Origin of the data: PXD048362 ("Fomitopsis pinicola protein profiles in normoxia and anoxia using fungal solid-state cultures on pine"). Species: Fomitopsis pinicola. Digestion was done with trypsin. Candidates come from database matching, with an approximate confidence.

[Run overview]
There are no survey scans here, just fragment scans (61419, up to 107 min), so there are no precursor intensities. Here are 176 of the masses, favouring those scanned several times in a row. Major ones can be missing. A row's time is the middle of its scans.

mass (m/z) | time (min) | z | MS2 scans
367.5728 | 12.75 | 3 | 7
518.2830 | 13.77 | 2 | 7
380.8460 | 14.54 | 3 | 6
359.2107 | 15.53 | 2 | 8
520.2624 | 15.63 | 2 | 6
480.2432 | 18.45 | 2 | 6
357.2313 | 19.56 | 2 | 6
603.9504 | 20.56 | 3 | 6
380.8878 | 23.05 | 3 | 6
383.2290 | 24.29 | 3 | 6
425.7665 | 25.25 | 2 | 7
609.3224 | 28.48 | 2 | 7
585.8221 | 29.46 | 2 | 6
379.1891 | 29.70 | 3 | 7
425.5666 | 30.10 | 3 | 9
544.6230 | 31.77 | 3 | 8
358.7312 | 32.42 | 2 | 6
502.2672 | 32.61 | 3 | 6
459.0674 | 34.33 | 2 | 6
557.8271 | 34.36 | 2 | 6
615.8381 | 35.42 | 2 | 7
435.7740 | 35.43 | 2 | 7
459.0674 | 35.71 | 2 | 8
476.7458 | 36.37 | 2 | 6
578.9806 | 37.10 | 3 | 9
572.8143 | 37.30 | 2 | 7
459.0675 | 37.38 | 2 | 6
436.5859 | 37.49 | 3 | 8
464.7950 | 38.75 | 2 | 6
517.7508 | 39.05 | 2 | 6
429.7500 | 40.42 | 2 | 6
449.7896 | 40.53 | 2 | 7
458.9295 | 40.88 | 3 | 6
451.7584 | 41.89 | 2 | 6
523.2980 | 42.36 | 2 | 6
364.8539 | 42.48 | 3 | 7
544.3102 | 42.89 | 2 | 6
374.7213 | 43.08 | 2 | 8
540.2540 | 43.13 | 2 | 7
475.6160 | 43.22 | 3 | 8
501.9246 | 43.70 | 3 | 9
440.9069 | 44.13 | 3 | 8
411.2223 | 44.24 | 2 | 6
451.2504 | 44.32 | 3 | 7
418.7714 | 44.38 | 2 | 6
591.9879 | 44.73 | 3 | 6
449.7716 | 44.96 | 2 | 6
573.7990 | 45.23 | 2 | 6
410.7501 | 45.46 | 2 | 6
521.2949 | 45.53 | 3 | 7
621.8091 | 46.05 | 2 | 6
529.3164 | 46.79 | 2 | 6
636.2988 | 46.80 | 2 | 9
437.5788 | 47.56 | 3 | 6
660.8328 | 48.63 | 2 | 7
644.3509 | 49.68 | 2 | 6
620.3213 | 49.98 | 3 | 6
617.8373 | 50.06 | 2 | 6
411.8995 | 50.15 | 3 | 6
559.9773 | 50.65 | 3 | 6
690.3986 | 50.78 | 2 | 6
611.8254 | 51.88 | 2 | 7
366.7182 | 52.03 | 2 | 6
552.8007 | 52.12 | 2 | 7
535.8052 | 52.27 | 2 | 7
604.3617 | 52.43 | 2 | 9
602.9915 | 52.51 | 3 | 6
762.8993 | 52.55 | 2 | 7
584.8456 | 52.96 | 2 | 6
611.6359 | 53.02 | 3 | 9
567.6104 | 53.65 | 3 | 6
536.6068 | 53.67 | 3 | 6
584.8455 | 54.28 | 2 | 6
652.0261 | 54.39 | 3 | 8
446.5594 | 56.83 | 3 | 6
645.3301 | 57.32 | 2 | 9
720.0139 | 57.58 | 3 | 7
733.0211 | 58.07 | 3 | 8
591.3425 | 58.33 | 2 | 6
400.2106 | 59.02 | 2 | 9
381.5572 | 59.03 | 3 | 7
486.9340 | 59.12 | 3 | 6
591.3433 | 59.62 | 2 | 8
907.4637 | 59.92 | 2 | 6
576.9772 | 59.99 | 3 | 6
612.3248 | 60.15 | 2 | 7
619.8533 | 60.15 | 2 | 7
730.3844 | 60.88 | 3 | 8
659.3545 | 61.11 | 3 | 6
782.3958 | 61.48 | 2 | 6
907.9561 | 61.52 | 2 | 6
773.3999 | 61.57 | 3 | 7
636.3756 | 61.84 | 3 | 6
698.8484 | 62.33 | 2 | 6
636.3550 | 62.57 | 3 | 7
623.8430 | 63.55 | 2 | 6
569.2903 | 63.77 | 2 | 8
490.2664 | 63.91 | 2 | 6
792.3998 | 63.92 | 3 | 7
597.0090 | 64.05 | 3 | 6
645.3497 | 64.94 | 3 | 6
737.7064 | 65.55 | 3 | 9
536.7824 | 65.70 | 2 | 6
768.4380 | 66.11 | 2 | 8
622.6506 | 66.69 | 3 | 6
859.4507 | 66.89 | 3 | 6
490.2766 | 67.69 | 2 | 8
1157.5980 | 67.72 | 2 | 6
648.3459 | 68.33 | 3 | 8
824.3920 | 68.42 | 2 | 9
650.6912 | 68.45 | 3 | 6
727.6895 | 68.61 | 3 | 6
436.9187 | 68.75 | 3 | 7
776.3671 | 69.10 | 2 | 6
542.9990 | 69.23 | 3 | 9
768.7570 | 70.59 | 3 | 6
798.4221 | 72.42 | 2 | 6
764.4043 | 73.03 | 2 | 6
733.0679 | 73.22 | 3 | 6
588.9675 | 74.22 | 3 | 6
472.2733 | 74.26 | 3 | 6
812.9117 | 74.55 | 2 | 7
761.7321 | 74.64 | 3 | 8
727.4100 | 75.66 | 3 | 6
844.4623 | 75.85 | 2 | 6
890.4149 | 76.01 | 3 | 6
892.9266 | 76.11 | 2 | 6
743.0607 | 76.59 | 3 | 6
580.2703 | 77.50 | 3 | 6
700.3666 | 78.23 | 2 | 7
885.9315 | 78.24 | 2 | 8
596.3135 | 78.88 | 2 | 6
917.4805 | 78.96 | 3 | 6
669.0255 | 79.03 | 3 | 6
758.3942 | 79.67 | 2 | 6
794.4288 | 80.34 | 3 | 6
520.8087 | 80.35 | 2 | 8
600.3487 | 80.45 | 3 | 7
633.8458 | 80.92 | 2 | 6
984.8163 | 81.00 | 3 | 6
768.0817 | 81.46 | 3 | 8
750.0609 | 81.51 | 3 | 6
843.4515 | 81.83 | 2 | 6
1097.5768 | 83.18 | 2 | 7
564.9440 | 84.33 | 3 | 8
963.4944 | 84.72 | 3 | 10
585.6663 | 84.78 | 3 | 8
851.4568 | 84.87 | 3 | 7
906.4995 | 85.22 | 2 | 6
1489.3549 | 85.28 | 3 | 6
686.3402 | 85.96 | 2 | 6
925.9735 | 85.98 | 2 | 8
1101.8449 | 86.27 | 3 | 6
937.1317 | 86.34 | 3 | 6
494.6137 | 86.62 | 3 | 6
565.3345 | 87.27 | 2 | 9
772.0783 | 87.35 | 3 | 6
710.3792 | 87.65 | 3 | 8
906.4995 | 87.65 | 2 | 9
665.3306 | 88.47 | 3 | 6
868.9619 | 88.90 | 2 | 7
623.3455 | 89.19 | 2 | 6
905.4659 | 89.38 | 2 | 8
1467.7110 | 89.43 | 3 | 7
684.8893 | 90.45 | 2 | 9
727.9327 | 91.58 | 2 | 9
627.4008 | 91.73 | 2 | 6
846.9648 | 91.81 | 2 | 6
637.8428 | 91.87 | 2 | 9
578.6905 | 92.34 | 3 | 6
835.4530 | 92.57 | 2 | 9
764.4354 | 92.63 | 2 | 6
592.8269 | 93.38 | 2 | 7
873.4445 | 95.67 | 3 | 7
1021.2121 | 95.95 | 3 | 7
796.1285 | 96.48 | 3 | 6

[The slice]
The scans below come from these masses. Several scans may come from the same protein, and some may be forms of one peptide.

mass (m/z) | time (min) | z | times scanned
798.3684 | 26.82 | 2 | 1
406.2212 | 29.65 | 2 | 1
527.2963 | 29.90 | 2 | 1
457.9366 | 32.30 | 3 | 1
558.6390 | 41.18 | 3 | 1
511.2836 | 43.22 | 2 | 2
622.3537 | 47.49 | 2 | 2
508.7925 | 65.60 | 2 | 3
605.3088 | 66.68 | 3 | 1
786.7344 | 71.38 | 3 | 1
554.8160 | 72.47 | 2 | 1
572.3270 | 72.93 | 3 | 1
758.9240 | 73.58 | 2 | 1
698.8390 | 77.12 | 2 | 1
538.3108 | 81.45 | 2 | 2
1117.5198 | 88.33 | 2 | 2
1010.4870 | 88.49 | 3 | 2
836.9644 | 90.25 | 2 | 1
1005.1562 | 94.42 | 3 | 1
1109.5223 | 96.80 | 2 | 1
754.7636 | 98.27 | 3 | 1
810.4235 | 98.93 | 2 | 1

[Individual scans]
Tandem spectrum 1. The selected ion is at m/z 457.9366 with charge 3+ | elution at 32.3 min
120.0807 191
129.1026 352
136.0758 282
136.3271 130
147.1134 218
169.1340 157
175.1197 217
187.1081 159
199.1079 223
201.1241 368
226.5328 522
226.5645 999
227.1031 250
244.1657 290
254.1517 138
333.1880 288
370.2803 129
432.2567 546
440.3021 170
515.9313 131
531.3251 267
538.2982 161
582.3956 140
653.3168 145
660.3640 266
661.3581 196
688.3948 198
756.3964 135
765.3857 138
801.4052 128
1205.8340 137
Peptide candidates:
1. KSILAAQEVVASR (prob. 90%)
Peaks accounted for:
175.1197  y1
199.1079  b2-NH3
333.1880  y3
432.2567  y4
531.3251  y5
660.3640  y6

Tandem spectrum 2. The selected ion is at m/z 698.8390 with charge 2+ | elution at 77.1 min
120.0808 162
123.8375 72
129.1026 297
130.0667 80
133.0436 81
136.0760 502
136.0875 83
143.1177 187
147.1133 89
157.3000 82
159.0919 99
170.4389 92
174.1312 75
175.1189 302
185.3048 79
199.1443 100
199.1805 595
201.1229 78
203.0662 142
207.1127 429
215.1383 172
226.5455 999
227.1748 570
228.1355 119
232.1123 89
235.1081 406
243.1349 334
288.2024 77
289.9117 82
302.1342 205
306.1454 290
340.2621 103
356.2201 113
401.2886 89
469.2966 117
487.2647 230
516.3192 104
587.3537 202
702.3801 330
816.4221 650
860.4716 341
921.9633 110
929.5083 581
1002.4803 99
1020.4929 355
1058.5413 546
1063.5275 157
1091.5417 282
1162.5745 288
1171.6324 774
Peptide candidates:
1. AYAAC[Carbamidomethyl]C[Carbamidomethyl]IADLLR (prob. 99%)
Peaks accounted for:
133.0436  C(cam) immonium
136.0760  Y immonium
175.1189  y1
207.1127  a2
235.1081  b2
288.2024  y2
306.1454  b3
401.2886  y3
516.3192  y4
587.3537  y5
860.4716  y7
1002.4803  y8-H2O
1020.4929  y8
1091.5417  y9
1162.5745  y10
Likely also present: LILELNGEEVLR/2 at m/z 699.40, with b2 227.1748, b3 340.2621, y6 702.3801, y7 816.4221, y8 929.5083, y10 1171.6324

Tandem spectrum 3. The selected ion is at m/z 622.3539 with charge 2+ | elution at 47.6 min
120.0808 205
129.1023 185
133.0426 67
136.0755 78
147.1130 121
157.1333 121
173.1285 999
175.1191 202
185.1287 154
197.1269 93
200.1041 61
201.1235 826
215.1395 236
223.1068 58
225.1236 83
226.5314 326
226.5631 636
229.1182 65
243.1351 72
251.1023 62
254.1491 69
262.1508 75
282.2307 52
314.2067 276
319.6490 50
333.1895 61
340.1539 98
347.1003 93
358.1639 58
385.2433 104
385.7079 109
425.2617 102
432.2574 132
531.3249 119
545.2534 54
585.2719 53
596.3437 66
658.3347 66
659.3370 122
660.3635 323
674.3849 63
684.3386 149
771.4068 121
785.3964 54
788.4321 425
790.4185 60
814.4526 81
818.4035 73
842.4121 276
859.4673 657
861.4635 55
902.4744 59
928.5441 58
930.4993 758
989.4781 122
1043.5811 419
Compared with scan 1, the neutral mass is about 128.09 Da lighter. Recurring here: scan 1's y1, y3, y4, y5 and y6.
Peptide candidates:
1. SILAAQEVVASR (prob. 99%)
Peaks accounted for:
157.1333  int(LA-CO)
173.1285  a2
175.1191  y1
185.1287  int(LA)
200.1041  int(AQ)
201.1235  b2
229.1182  int(EV)
262.1508  y2
314.2067  b3
333.1895  y3
385.2433  b4
385.7079  y7-H2O²⁺
432.2574  y4
531.3249  y5
660.3635  y6
771.4068  y7-NH3
788.4321  y7
859.4673  y8
930.4993  y9
1043.5811  y10
Likely also present: LSIC[Carbamidomethyl]GEESFGTGSDHIR/3 at m/z 622.29, with y3 425.2617, y6 684.3386, y8 842.4121, y9 989.4781

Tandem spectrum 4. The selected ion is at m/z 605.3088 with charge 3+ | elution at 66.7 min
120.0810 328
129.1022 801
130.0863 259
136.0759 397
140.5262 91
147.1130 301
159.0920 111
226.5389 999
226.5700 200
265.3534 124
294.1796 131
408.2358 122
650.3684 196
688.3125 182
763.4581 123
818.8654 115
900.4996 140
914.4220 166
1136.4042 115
Peptide candidates:
1. KLDTDDPEHIGWLFK (prob. 90%)
Peaks accounted for:
120.0810  F immonium
129.1022  y1-H2O
130.0863  y1-NH3
147.1130  y1
159.0920  W immonium
294.1796  y2
650.3684  y5
688.3125  b6
763.4581  y6
900.4996  y7
914.4220  b8

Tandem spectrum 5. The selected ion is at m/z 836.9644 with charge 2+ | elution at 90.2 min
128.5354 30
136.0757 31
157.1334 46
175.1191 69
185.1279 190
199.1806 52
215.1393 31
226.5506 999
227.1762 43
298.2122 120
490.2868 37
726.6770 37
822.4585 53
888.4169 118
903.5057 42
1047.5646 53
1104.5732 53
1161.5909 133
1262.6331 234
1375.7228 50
Peptide candidates:
1. IALITGGGSGIGWMIAR (prob. 90%)
Peaks accounted for:
157.1334  a2
175.1191  y1
185.1279  b2
298.2122  b3
490.2868  y4
1104.5732  y11
1161.5909  y12
1262.6331  y13
1375.7228  y14

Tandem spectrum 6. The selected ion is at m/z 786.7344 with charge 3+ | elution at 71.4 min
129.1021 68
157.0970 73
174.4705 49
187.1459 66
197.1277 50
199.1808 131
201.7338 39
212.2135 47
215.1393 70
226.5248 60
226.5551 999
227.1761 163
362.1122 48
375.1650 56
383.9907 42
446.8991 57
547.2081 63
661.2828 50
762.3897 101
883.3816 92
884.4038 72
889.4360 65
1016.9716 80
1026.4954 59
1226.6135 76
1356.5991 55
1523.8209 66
Peptide candidates:
1. LLVSC[Carbamidomethyl]NFPSISIHSGLAQEER with an M+1 precursor (prob. 50%)
2. LLVSC[Carbamidomethyl]N[Deamidated]FPSISIHSGLAQEER (prob. 40%)
A deamidated peptide is hard to tell from a heavier isotope of the unmodified one.
Fragments explained for the leading candidate:
199.1808  a2
227.1761  b2
362.1122  int(SC[Carbamidomethyl]N)
762.3897  y14²⁺
889.4360  y8
1026.4954  y9
1226.6135  y11

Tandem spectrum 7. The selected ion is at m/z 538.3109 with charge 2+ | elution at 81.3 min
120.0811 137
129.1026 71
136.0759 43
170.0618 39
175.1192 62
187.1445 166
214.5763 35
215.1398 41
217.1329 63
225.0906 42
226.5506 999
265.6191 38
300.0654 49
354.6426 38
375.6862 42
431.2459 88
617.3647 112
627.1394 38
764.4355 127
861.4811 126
Peptide candidates:
1. TLPFDLTLR (prob. 99%)
Peaks accounted for:
120.0811  F immonium
175.1192  y1
187.1445  a2
215.1398  b2
431.2459  y7²⁺
617.3647  y5
764.4355  y6
861.4811  y7

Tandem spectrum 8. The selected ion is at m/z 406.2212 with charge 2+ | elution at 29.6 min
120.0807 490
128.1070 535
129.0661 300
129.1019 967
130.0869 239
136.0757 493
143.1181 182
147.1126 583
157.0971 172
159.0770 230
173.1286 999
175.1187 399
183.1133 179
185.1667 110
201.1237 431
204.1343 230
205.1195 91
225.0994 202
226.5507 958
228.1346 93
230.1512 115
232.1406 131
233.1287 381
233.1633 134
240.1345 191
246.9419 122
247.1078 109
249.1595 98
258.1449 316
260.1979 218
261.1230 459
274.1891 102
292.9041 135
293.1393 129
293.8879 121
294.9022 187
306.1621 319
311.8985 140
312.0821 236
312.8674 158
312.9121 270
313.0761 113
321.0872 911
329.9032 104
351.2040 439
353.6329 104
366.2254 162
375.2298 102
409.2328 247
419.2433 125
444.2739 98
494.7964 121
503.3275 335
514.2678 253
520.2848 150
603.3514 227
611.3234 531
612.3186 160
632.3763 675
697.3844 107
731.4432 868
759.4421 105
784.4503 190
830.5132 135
Peptide candidates:
1. VTPYFGK (prob. 80%)
Peaks accounted for:
120.0807  F immonium
129.1019  y1-H2O
130.0869  y1-NH3
136.0757  Y immonium
147.1126  y1
173.1286  a2
183.1133  b2-H2O
201.1237  b2
204.1343  y2
306.1621  y5²⁺
351.2040  y3
514.2678  y4
611.3234  y5

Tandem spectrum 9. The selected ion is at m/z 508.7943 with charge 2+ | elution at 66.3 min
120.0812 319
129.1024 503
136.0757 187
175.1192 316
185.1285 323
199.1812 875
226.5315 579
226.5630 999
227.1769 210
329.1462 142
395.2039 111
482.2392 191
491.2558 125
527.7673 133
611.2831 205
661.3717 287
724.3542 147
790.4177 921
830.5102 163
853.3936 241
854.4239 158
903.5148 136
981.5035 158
Peptide candidates:
1. LIEMLIER (prob. 80%)
Peaks accounted for:
175.1192  y1
199.1812  a2
227.1769  b2
661.3717  y5
790.4177  y6
903.5148  y7
Likely also present: VNDVIKEIESYGR/3 at m/z 507.94, with b3 329.1462, y3 395.2039, y4 482.2392, y5 611.2831, y8 981.5035

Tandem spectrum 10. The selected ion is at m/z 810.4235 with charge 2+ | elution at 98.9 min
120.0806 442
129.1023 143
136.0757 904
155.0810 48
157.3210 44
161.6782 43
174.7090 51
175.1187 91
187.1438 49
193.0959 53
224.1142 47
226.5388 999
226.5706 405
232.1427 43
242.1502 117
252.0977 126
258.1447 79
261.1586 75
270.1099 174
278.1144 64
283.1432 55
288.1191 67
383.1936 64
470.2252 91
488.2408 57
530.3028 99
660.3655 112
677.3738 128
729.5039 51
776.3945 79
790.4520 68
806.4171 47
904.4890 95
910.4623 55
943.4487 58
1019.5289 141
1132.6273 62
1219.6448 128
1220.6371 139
Peptide candidates:
1. [Acetyl]-ASSLSLDNLFGLQGR (prob. 99%)
Peaks accounted for:
120.0806  F immonium
175.1187  y1
232.1427  y2
270.1099  b3-H2O
288.1191  b3
383.1936  b4-H2O
470.2252  b5-H2O
488.2408  b5
530.3028  y5
677.3738  y6
790.4520  y7
904.4890  y8
1019.5289  y9
1132.6273  y10
1219.6448  y11

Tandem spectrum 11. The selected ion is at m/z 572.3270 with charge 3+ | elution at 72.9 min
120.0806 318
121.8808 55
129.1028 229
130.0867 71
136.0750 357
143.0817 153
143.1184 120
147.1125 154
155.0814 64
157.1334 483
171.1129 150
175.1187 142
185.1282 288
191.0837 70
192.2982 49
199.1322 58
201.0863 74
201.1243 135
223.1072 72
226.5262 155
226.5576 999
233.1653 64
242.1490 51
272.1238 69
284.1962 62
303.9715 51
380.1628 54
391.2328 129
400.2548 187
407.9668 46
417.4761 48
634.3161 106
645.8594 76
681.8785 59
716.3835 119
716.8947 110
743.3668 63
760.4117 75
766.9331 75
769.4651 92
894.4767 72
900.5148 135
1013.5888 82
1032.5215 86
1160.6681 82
Peptide candidates:
1. AIVAAEFIMNRVPGVK (prob. 99%)
Peaks accounted for:
120.0806  F immonium
129.1028  y1-H2O
130.0867  y1-NH3
147.1125  y1
157.1334  a2
185.1282  b2
242.1490  int(VAA)
272.1238  int(AAE)
284.1962  b3
400.2548  y4
769.4651  y7
900.5148  y8
1013.5888  y9
1160.6681  y10

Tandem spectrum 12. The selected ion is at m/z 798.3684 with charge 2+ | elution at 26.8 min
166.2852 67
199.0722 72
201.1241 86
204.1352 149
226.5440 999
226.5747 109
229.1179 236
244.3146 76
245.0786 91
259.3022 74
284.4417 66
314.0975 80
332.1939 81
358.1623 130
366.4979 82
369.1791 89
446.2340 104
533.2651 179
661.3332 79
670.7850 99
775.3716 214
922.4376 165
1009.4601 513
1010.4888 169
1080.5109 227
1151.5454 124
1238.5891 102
Peptide candidates:
1. LDESAASFNQSNQGK (prob. 99%)
Peaks accounted for:
201.1241  a2
204.1352  y2
229.1179  b2
245.0786  int(DE)
332.1939  y3
358.1623  b3
446.2340  y4
533.2651  y5
661.3332  y6
775.3716  y7
922.4376  y8
1009.4601  y9
1080.5109  y10
1151.5454  y11
1238.5891  y12

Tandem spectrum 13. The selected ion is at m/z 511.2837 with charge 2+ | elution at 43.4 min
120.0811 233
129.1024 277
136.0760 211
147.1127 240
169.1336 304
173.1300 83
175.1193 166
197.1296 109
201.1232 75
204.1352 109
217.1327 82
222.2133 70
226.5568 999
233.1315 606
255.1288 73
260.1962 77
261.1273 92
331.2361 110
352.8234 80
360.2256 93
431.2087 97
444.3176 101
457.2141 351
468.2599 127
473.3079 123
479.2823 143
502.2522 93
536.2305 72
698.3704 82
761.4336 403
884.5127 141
Peptide candidates:
1. M[Oxidation]LSTELALK (prob. 99%)
Peaks accounted for:
129.1024  y1-H2O
147.1127  y1
197.1296  b2-CH4SO
233.1315  a2
260.1962  y2
261.1273  b2
331.2361  y3
444.3176  y4
479.2823  p-CH4SO²⁺
698.3704  b7-CH4SO
761.4336  y7

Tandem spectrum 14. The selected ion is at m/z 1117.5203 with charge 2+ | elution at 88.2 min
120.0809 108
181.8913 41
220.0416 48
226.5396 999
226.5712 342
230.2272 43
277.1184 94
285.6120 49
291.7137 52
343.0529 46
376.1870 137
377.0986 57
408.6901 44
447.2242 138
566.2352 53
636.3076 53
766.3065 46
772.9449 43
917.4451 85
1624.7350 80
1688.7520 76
Peptide candidates:
1. FEVAVPELPDHIDPASYM[Oxidation]TS (prob. 60%)
Peaks accounted for:
120.0809  F immonium
277.1184  b2
376.1870  b3
447.2242  b4
1688.7520  y15

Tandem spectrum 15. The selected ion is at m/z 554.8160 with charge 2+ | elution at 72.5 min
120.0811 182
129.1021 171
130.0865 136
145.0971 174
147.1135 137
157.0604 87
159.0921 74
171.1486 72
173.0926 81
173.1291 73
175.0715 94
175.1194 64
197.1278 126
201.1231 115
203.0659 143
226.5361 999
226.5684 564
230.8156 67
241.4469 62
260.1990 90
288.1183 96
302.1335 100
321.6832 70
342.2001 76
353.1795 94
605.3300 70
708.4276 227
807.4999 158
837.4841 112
Peptide candidates:
1. SDVVTSFLIK (prob. 99%)
Peaks accounted for:
120.0811  F immonium
129.1021  y1-H2O
130.0865  y1-NH3
147.1135  y1
175.0715  a2
203.0659  b2
260.1990  y2
302.1335  b3
708.4276  y6
807.4999  y7

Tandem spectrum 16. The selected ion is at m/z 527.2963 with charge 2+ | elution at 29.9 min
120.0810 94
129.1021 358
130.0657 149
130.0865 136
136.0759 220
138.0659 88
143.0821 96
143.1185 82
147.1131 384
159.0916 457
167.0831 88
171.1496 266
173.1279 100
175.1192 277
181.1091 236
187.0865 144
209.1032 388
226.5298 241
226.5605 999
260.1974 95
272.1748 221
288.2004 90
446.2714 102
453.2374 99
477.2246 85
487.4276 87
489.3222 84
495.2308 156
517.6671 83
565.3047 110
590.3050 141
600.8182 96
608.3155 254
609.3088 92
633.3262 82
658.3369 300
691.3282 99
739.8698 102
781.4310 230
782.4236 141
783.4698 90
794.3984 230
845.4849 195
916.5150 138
Peptide candidates:
1. HAGGATIWLK (prob. 99%)
Peaks accounted for:
129.1021  y1-H2O
130.0865  y1-NH3
147.1131  y1
159.0916  W immonium
181.1091  a2
209.1032  b2
260.1974  y2
446.2714  y3
477.2246  b6-H2O
495.2308  b6
590.3050  b7-H2O
608.3155  b7
794.3984  b8
845.4849  y8
916.5150  y9

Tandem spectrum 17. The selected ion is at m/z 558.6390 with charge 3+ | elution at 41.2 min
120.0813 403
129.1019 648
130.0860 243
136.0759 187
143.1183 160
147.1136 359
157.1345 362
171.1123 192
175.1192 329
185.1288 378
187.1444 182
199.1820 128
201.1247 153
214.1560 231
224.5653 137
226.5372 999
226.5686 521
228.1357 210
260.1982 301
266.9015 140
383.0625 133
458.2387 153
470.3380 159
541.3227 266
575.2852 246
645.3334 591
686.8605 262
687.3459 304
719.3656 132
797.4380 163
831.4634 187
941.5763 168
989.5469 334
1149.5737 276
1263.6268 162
Peptide candidates:
1. LAVQIC[Carbamidomethyl]SATADKLQR (prob. 85%)
Peaks accounted for:
157.1345  a2
175.1192  y1
185.1288  b2
575.2852  y10²⁺
686.8605  y12-H2O²⁺
687.3459  y12-NH3²⁺
831.4634  y7
989.5469  y9
1149.5737  y10

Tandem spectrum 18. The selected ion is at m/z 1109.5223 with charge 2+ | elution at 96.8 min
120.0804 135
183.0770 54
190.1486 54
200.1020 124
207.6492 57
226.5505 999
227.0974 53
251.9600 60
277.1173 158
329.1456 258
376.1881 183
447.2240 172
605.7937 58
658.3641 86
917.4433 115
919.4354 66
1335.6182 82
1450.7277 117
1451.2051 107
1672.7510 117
Peptide candidates:
1. FEVAVPELPDHIDPASYMTS (prob. 60%)
Peaks accounted for:
120.0804  F immonium
277.1173  b2
376.1881  b3
447.2240  b4
1672.7510  y15

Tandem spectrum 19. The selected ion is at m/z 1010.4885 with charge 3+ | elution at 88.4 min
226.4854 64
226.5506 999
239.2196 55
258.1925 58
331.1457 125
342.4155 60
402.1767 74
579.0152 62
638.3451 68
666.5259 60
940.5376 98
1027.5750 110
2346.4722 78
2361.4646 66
Peptide candidates:
1. VC[Carbamidomethyl]AVAPGVYESEM[Oxidation]TYDTISPDLVNVVGK (prob. 60%)
Peaks accounted for:
331.1457  b3
940.5376  y9
1027.5750  y10

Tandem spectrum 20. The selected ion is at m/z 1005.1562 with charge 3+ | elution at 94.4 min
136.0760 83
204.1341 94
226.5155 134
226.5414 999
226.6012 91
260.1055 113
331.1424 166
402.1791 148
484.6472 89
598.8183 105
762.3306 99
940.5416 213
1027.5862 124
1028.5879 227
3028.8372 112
Peptide candidates:
1. VC[Carbamidomethyl]AVAPGVYESEMTYDTISPDLVNVVGK (prob. 60%)
Peaks accounted for:
136.0760  Y immonium
204.1341  y2
260.1055  b2
331.1424  b3
402.1791  int(C[Carbamidomethyl]AVA)
940.5416  y9
1027.5862  y10

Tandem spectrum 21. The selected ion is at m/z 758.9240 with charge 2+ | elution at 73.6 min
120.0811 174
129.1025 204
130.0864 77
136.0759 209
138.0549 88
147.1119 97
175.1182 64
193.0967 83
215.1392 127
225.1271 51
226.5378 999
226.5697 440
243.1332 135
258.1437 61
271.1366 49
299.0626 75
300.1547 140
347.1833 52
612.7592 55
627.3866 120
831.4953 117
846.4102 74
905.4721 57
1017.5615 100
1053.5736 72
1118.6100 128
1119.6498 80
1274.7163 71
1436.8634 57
Peptide candidates:
1. IEGVTWSLTQGVVK (prob. 90%)
Peaks accounted for:
129.1025  y1-H2O
130.0864  y1-NH3
147.1119  y1
215.1392  a2
225.1271  b2-H2O
243.1332  b2
258.1437  int(GVT)
300.1547  b3
831.4953  y8
1017.5615  y9
1118.6100  y10
1274.7163  y12

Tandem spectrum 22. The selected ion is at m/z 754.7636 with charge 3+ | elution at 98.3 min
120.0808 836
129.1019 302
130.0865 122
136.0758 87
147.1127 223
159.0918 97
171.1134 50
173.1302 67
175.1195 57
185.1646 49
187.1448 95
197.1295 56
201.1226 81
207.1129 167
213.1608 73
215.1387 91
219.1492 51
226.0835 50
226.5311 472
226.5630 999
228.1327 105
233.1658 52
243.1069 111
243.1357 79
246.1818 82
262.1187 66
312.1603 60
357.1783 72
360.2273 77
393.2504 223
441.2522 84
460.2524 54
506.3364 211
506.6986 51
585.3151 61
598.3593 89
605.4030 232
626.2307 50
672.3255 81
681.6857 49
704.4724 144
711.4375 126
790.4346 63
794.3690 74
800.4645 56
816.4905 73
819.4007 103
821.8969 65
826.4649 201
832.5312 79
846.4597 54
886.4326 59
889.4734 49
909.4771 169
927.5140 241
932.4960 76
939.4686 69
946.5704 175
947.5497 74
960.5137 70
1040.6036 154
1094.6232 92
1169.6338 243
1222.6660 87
Peptide candidates:
1. KLNELLDTLEFNQVVIFVK (prob. 99%)
Peaks accounted for:
120.0808  F immonium
129.1019  y1-H2O
130.0865  y1-NH3
147.1127  y1
185.1646  int(VI-CO)
187.1448  int(TL-CO)
197.1295  y3²⁺
213.1608  int(VI)
215.1387  int(TL)
228.1327  int(LN)
243.1069  int(NQ)
243.1357  b4²⁺
246.1818  y2
262.1187  int(FN)
357.1783  int(LNE)
360.2273  int(VIF)
393.2504  y3
506.3364  y4
585.3151  b10²⁺
598.3593  b5
605.4030  y5
704.4724  y6
711.4375  b6
826.4649  b7
832.5312  y7
927.5140  b8
946.5704  y8
1040.6036  b9
1169.6338  b10
1222.6660  y10

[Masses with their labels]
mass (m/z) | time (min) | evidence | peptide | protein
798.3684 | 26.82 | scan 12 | LDESAASFNQSNQGK | NAD-binding protein (S8FRX4)
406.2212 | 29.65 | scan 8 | VTPYFGK (uncertain) | NEDD8-activating enzyme E1 catalytic subunit (S8E540), if the peptide is right
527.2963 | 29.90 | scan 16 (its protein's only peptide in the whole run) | HAGGATIWLK | Tryptophan synthase (A0A165S1L5) (rests on one peptide)
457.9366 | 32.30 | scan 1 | KSILAAQEVVASR | NAD-binding protein (S8FRX4)
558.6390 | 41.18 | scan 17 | LAVQIC[Carbamidomethyl]SATADKLQR | Uncharacterized protein (S8DSH1)
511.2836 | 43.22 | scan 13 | M[Oxidation]LSTELALK | NAD-binding protein (S8FRX4)
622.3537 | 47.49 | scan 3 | SILAAQEVVASR | NAD-binding protein (S8FRX4)
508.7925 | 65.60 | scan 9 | LIEMLIER (uncertain) | NEDD8-activating enzyme E1 catalytic subunit (S8E540), if the peptide is right
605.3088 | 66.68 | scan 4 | KLDTDDPEHIGWLFK | NEDD8-activating enzyme E1 catalytic subunit (S8E540)
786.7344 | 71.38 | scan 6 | LLVSC[Carbamidomethyl]NFPSISIHSGLAQEER with an M+1 precursor (uncertain) | ATP-dependent RNA helicase SUB2 (S8E4A4)
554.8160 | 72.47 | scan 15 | SDVVTSFLIK | Uncharacterized protein (S8DSH1)
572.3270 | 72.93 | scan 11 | AIVAAEFIMNRVPGVK | NEDD8-activating enzyme E1 catalytic subunit (S8E540)
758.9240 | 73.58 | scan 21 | IEGVTWSLTQGVVK | NEDD8-activating enzyme E1 catalytic subunit (S8E540)
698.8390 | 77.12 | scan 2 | AYAAC[Carbamidomethyl]C[Carbamidomethyl]IADLLR | Uncharacterized protein (S8DSH1)
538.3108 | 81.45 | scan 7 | TLPFDLTLR | NEDD8-activating enzyme E1 catalytic subunit (S8E540)
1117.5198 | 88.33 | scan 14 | FEVAVPELPDHIDPASYM[Oxidation]TS (uncertain) | ATP-dependent RNA helicase SUB2 (S8E4A4), if the peptide is right
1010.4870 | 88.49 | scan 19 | VC[Carbamidomethyl]AVAPGVYESEM[Oxidation]TYDTISPDLVNVVGK (uncertain) | NAD-binding protein (S8FRX4), if the peptide is right
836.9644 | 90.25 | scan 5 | IALITGGGSGIGWMIAR | NAD-binding protein (S8FRX4)
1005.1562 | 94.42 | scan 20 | VC[Carbamidomethyl]AVAPGVYESEMTYDTISPDLVNVVGK (uncertain) | NAD-binding protein (S8FRX4), if the peptide is right
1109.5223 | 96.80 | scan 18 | FEVAVPELPDHIDPASYMTS (uncertain) | ATP-dependent RNA helicase SUB2 (S8E4A4), if the peptide is right
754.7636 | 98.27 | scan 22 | KLNELLDTLEFNQVVIFVK | ATP-dependent RNA helicase SUB2 (S8E4A4)
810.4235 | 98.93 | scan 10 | [Acetyl]-ASSLSLDNLFGLQGR | NAD-binding protein (S8FRX4)

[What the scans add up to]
- Scans 1, 3, 5, 10, 12 and 13: 6 peptides of NAD-binding protein (FOMPIDRAFT_1028322, S8FRX4, Fomitopsis schrenkii). These scans cover residues 2-33, 52-66, 80-92 and 208-216 of its 299 residues. Scans 19 and 20 may belong here too.
- Scans 2, 15 and 17: 3 peptides of Uncharacterized protein (FOMPIDRAFT_1062644, S8DSH1, Fomitopsis schrenkii). These scans cover residues 76-87, 215-229 and 795-804 of its 1250 residues.
- Scans 4, 7, 11 and 21: 4 peptides of NEDD8-activating enzyme E1 catalytic subunit (FOMPIDRAFT_1148591, S8E540, Fomitopsis schrenkii). These scans cover residues 106-121, 243-257, 268-281 and 419-427 of its 431 residues. Scans 8 and 9 may belong here too.
- Scans 6 and 22: 2 peptides of ATP-dependent RNA helicase SUB2 (FOMPIDRAFT_160980, S8E4A4, Fomitopsis schrenkii). These scans cover residues 291-309 and 320-340 of its 440 residues. Scans 14 and 18 may belong here too.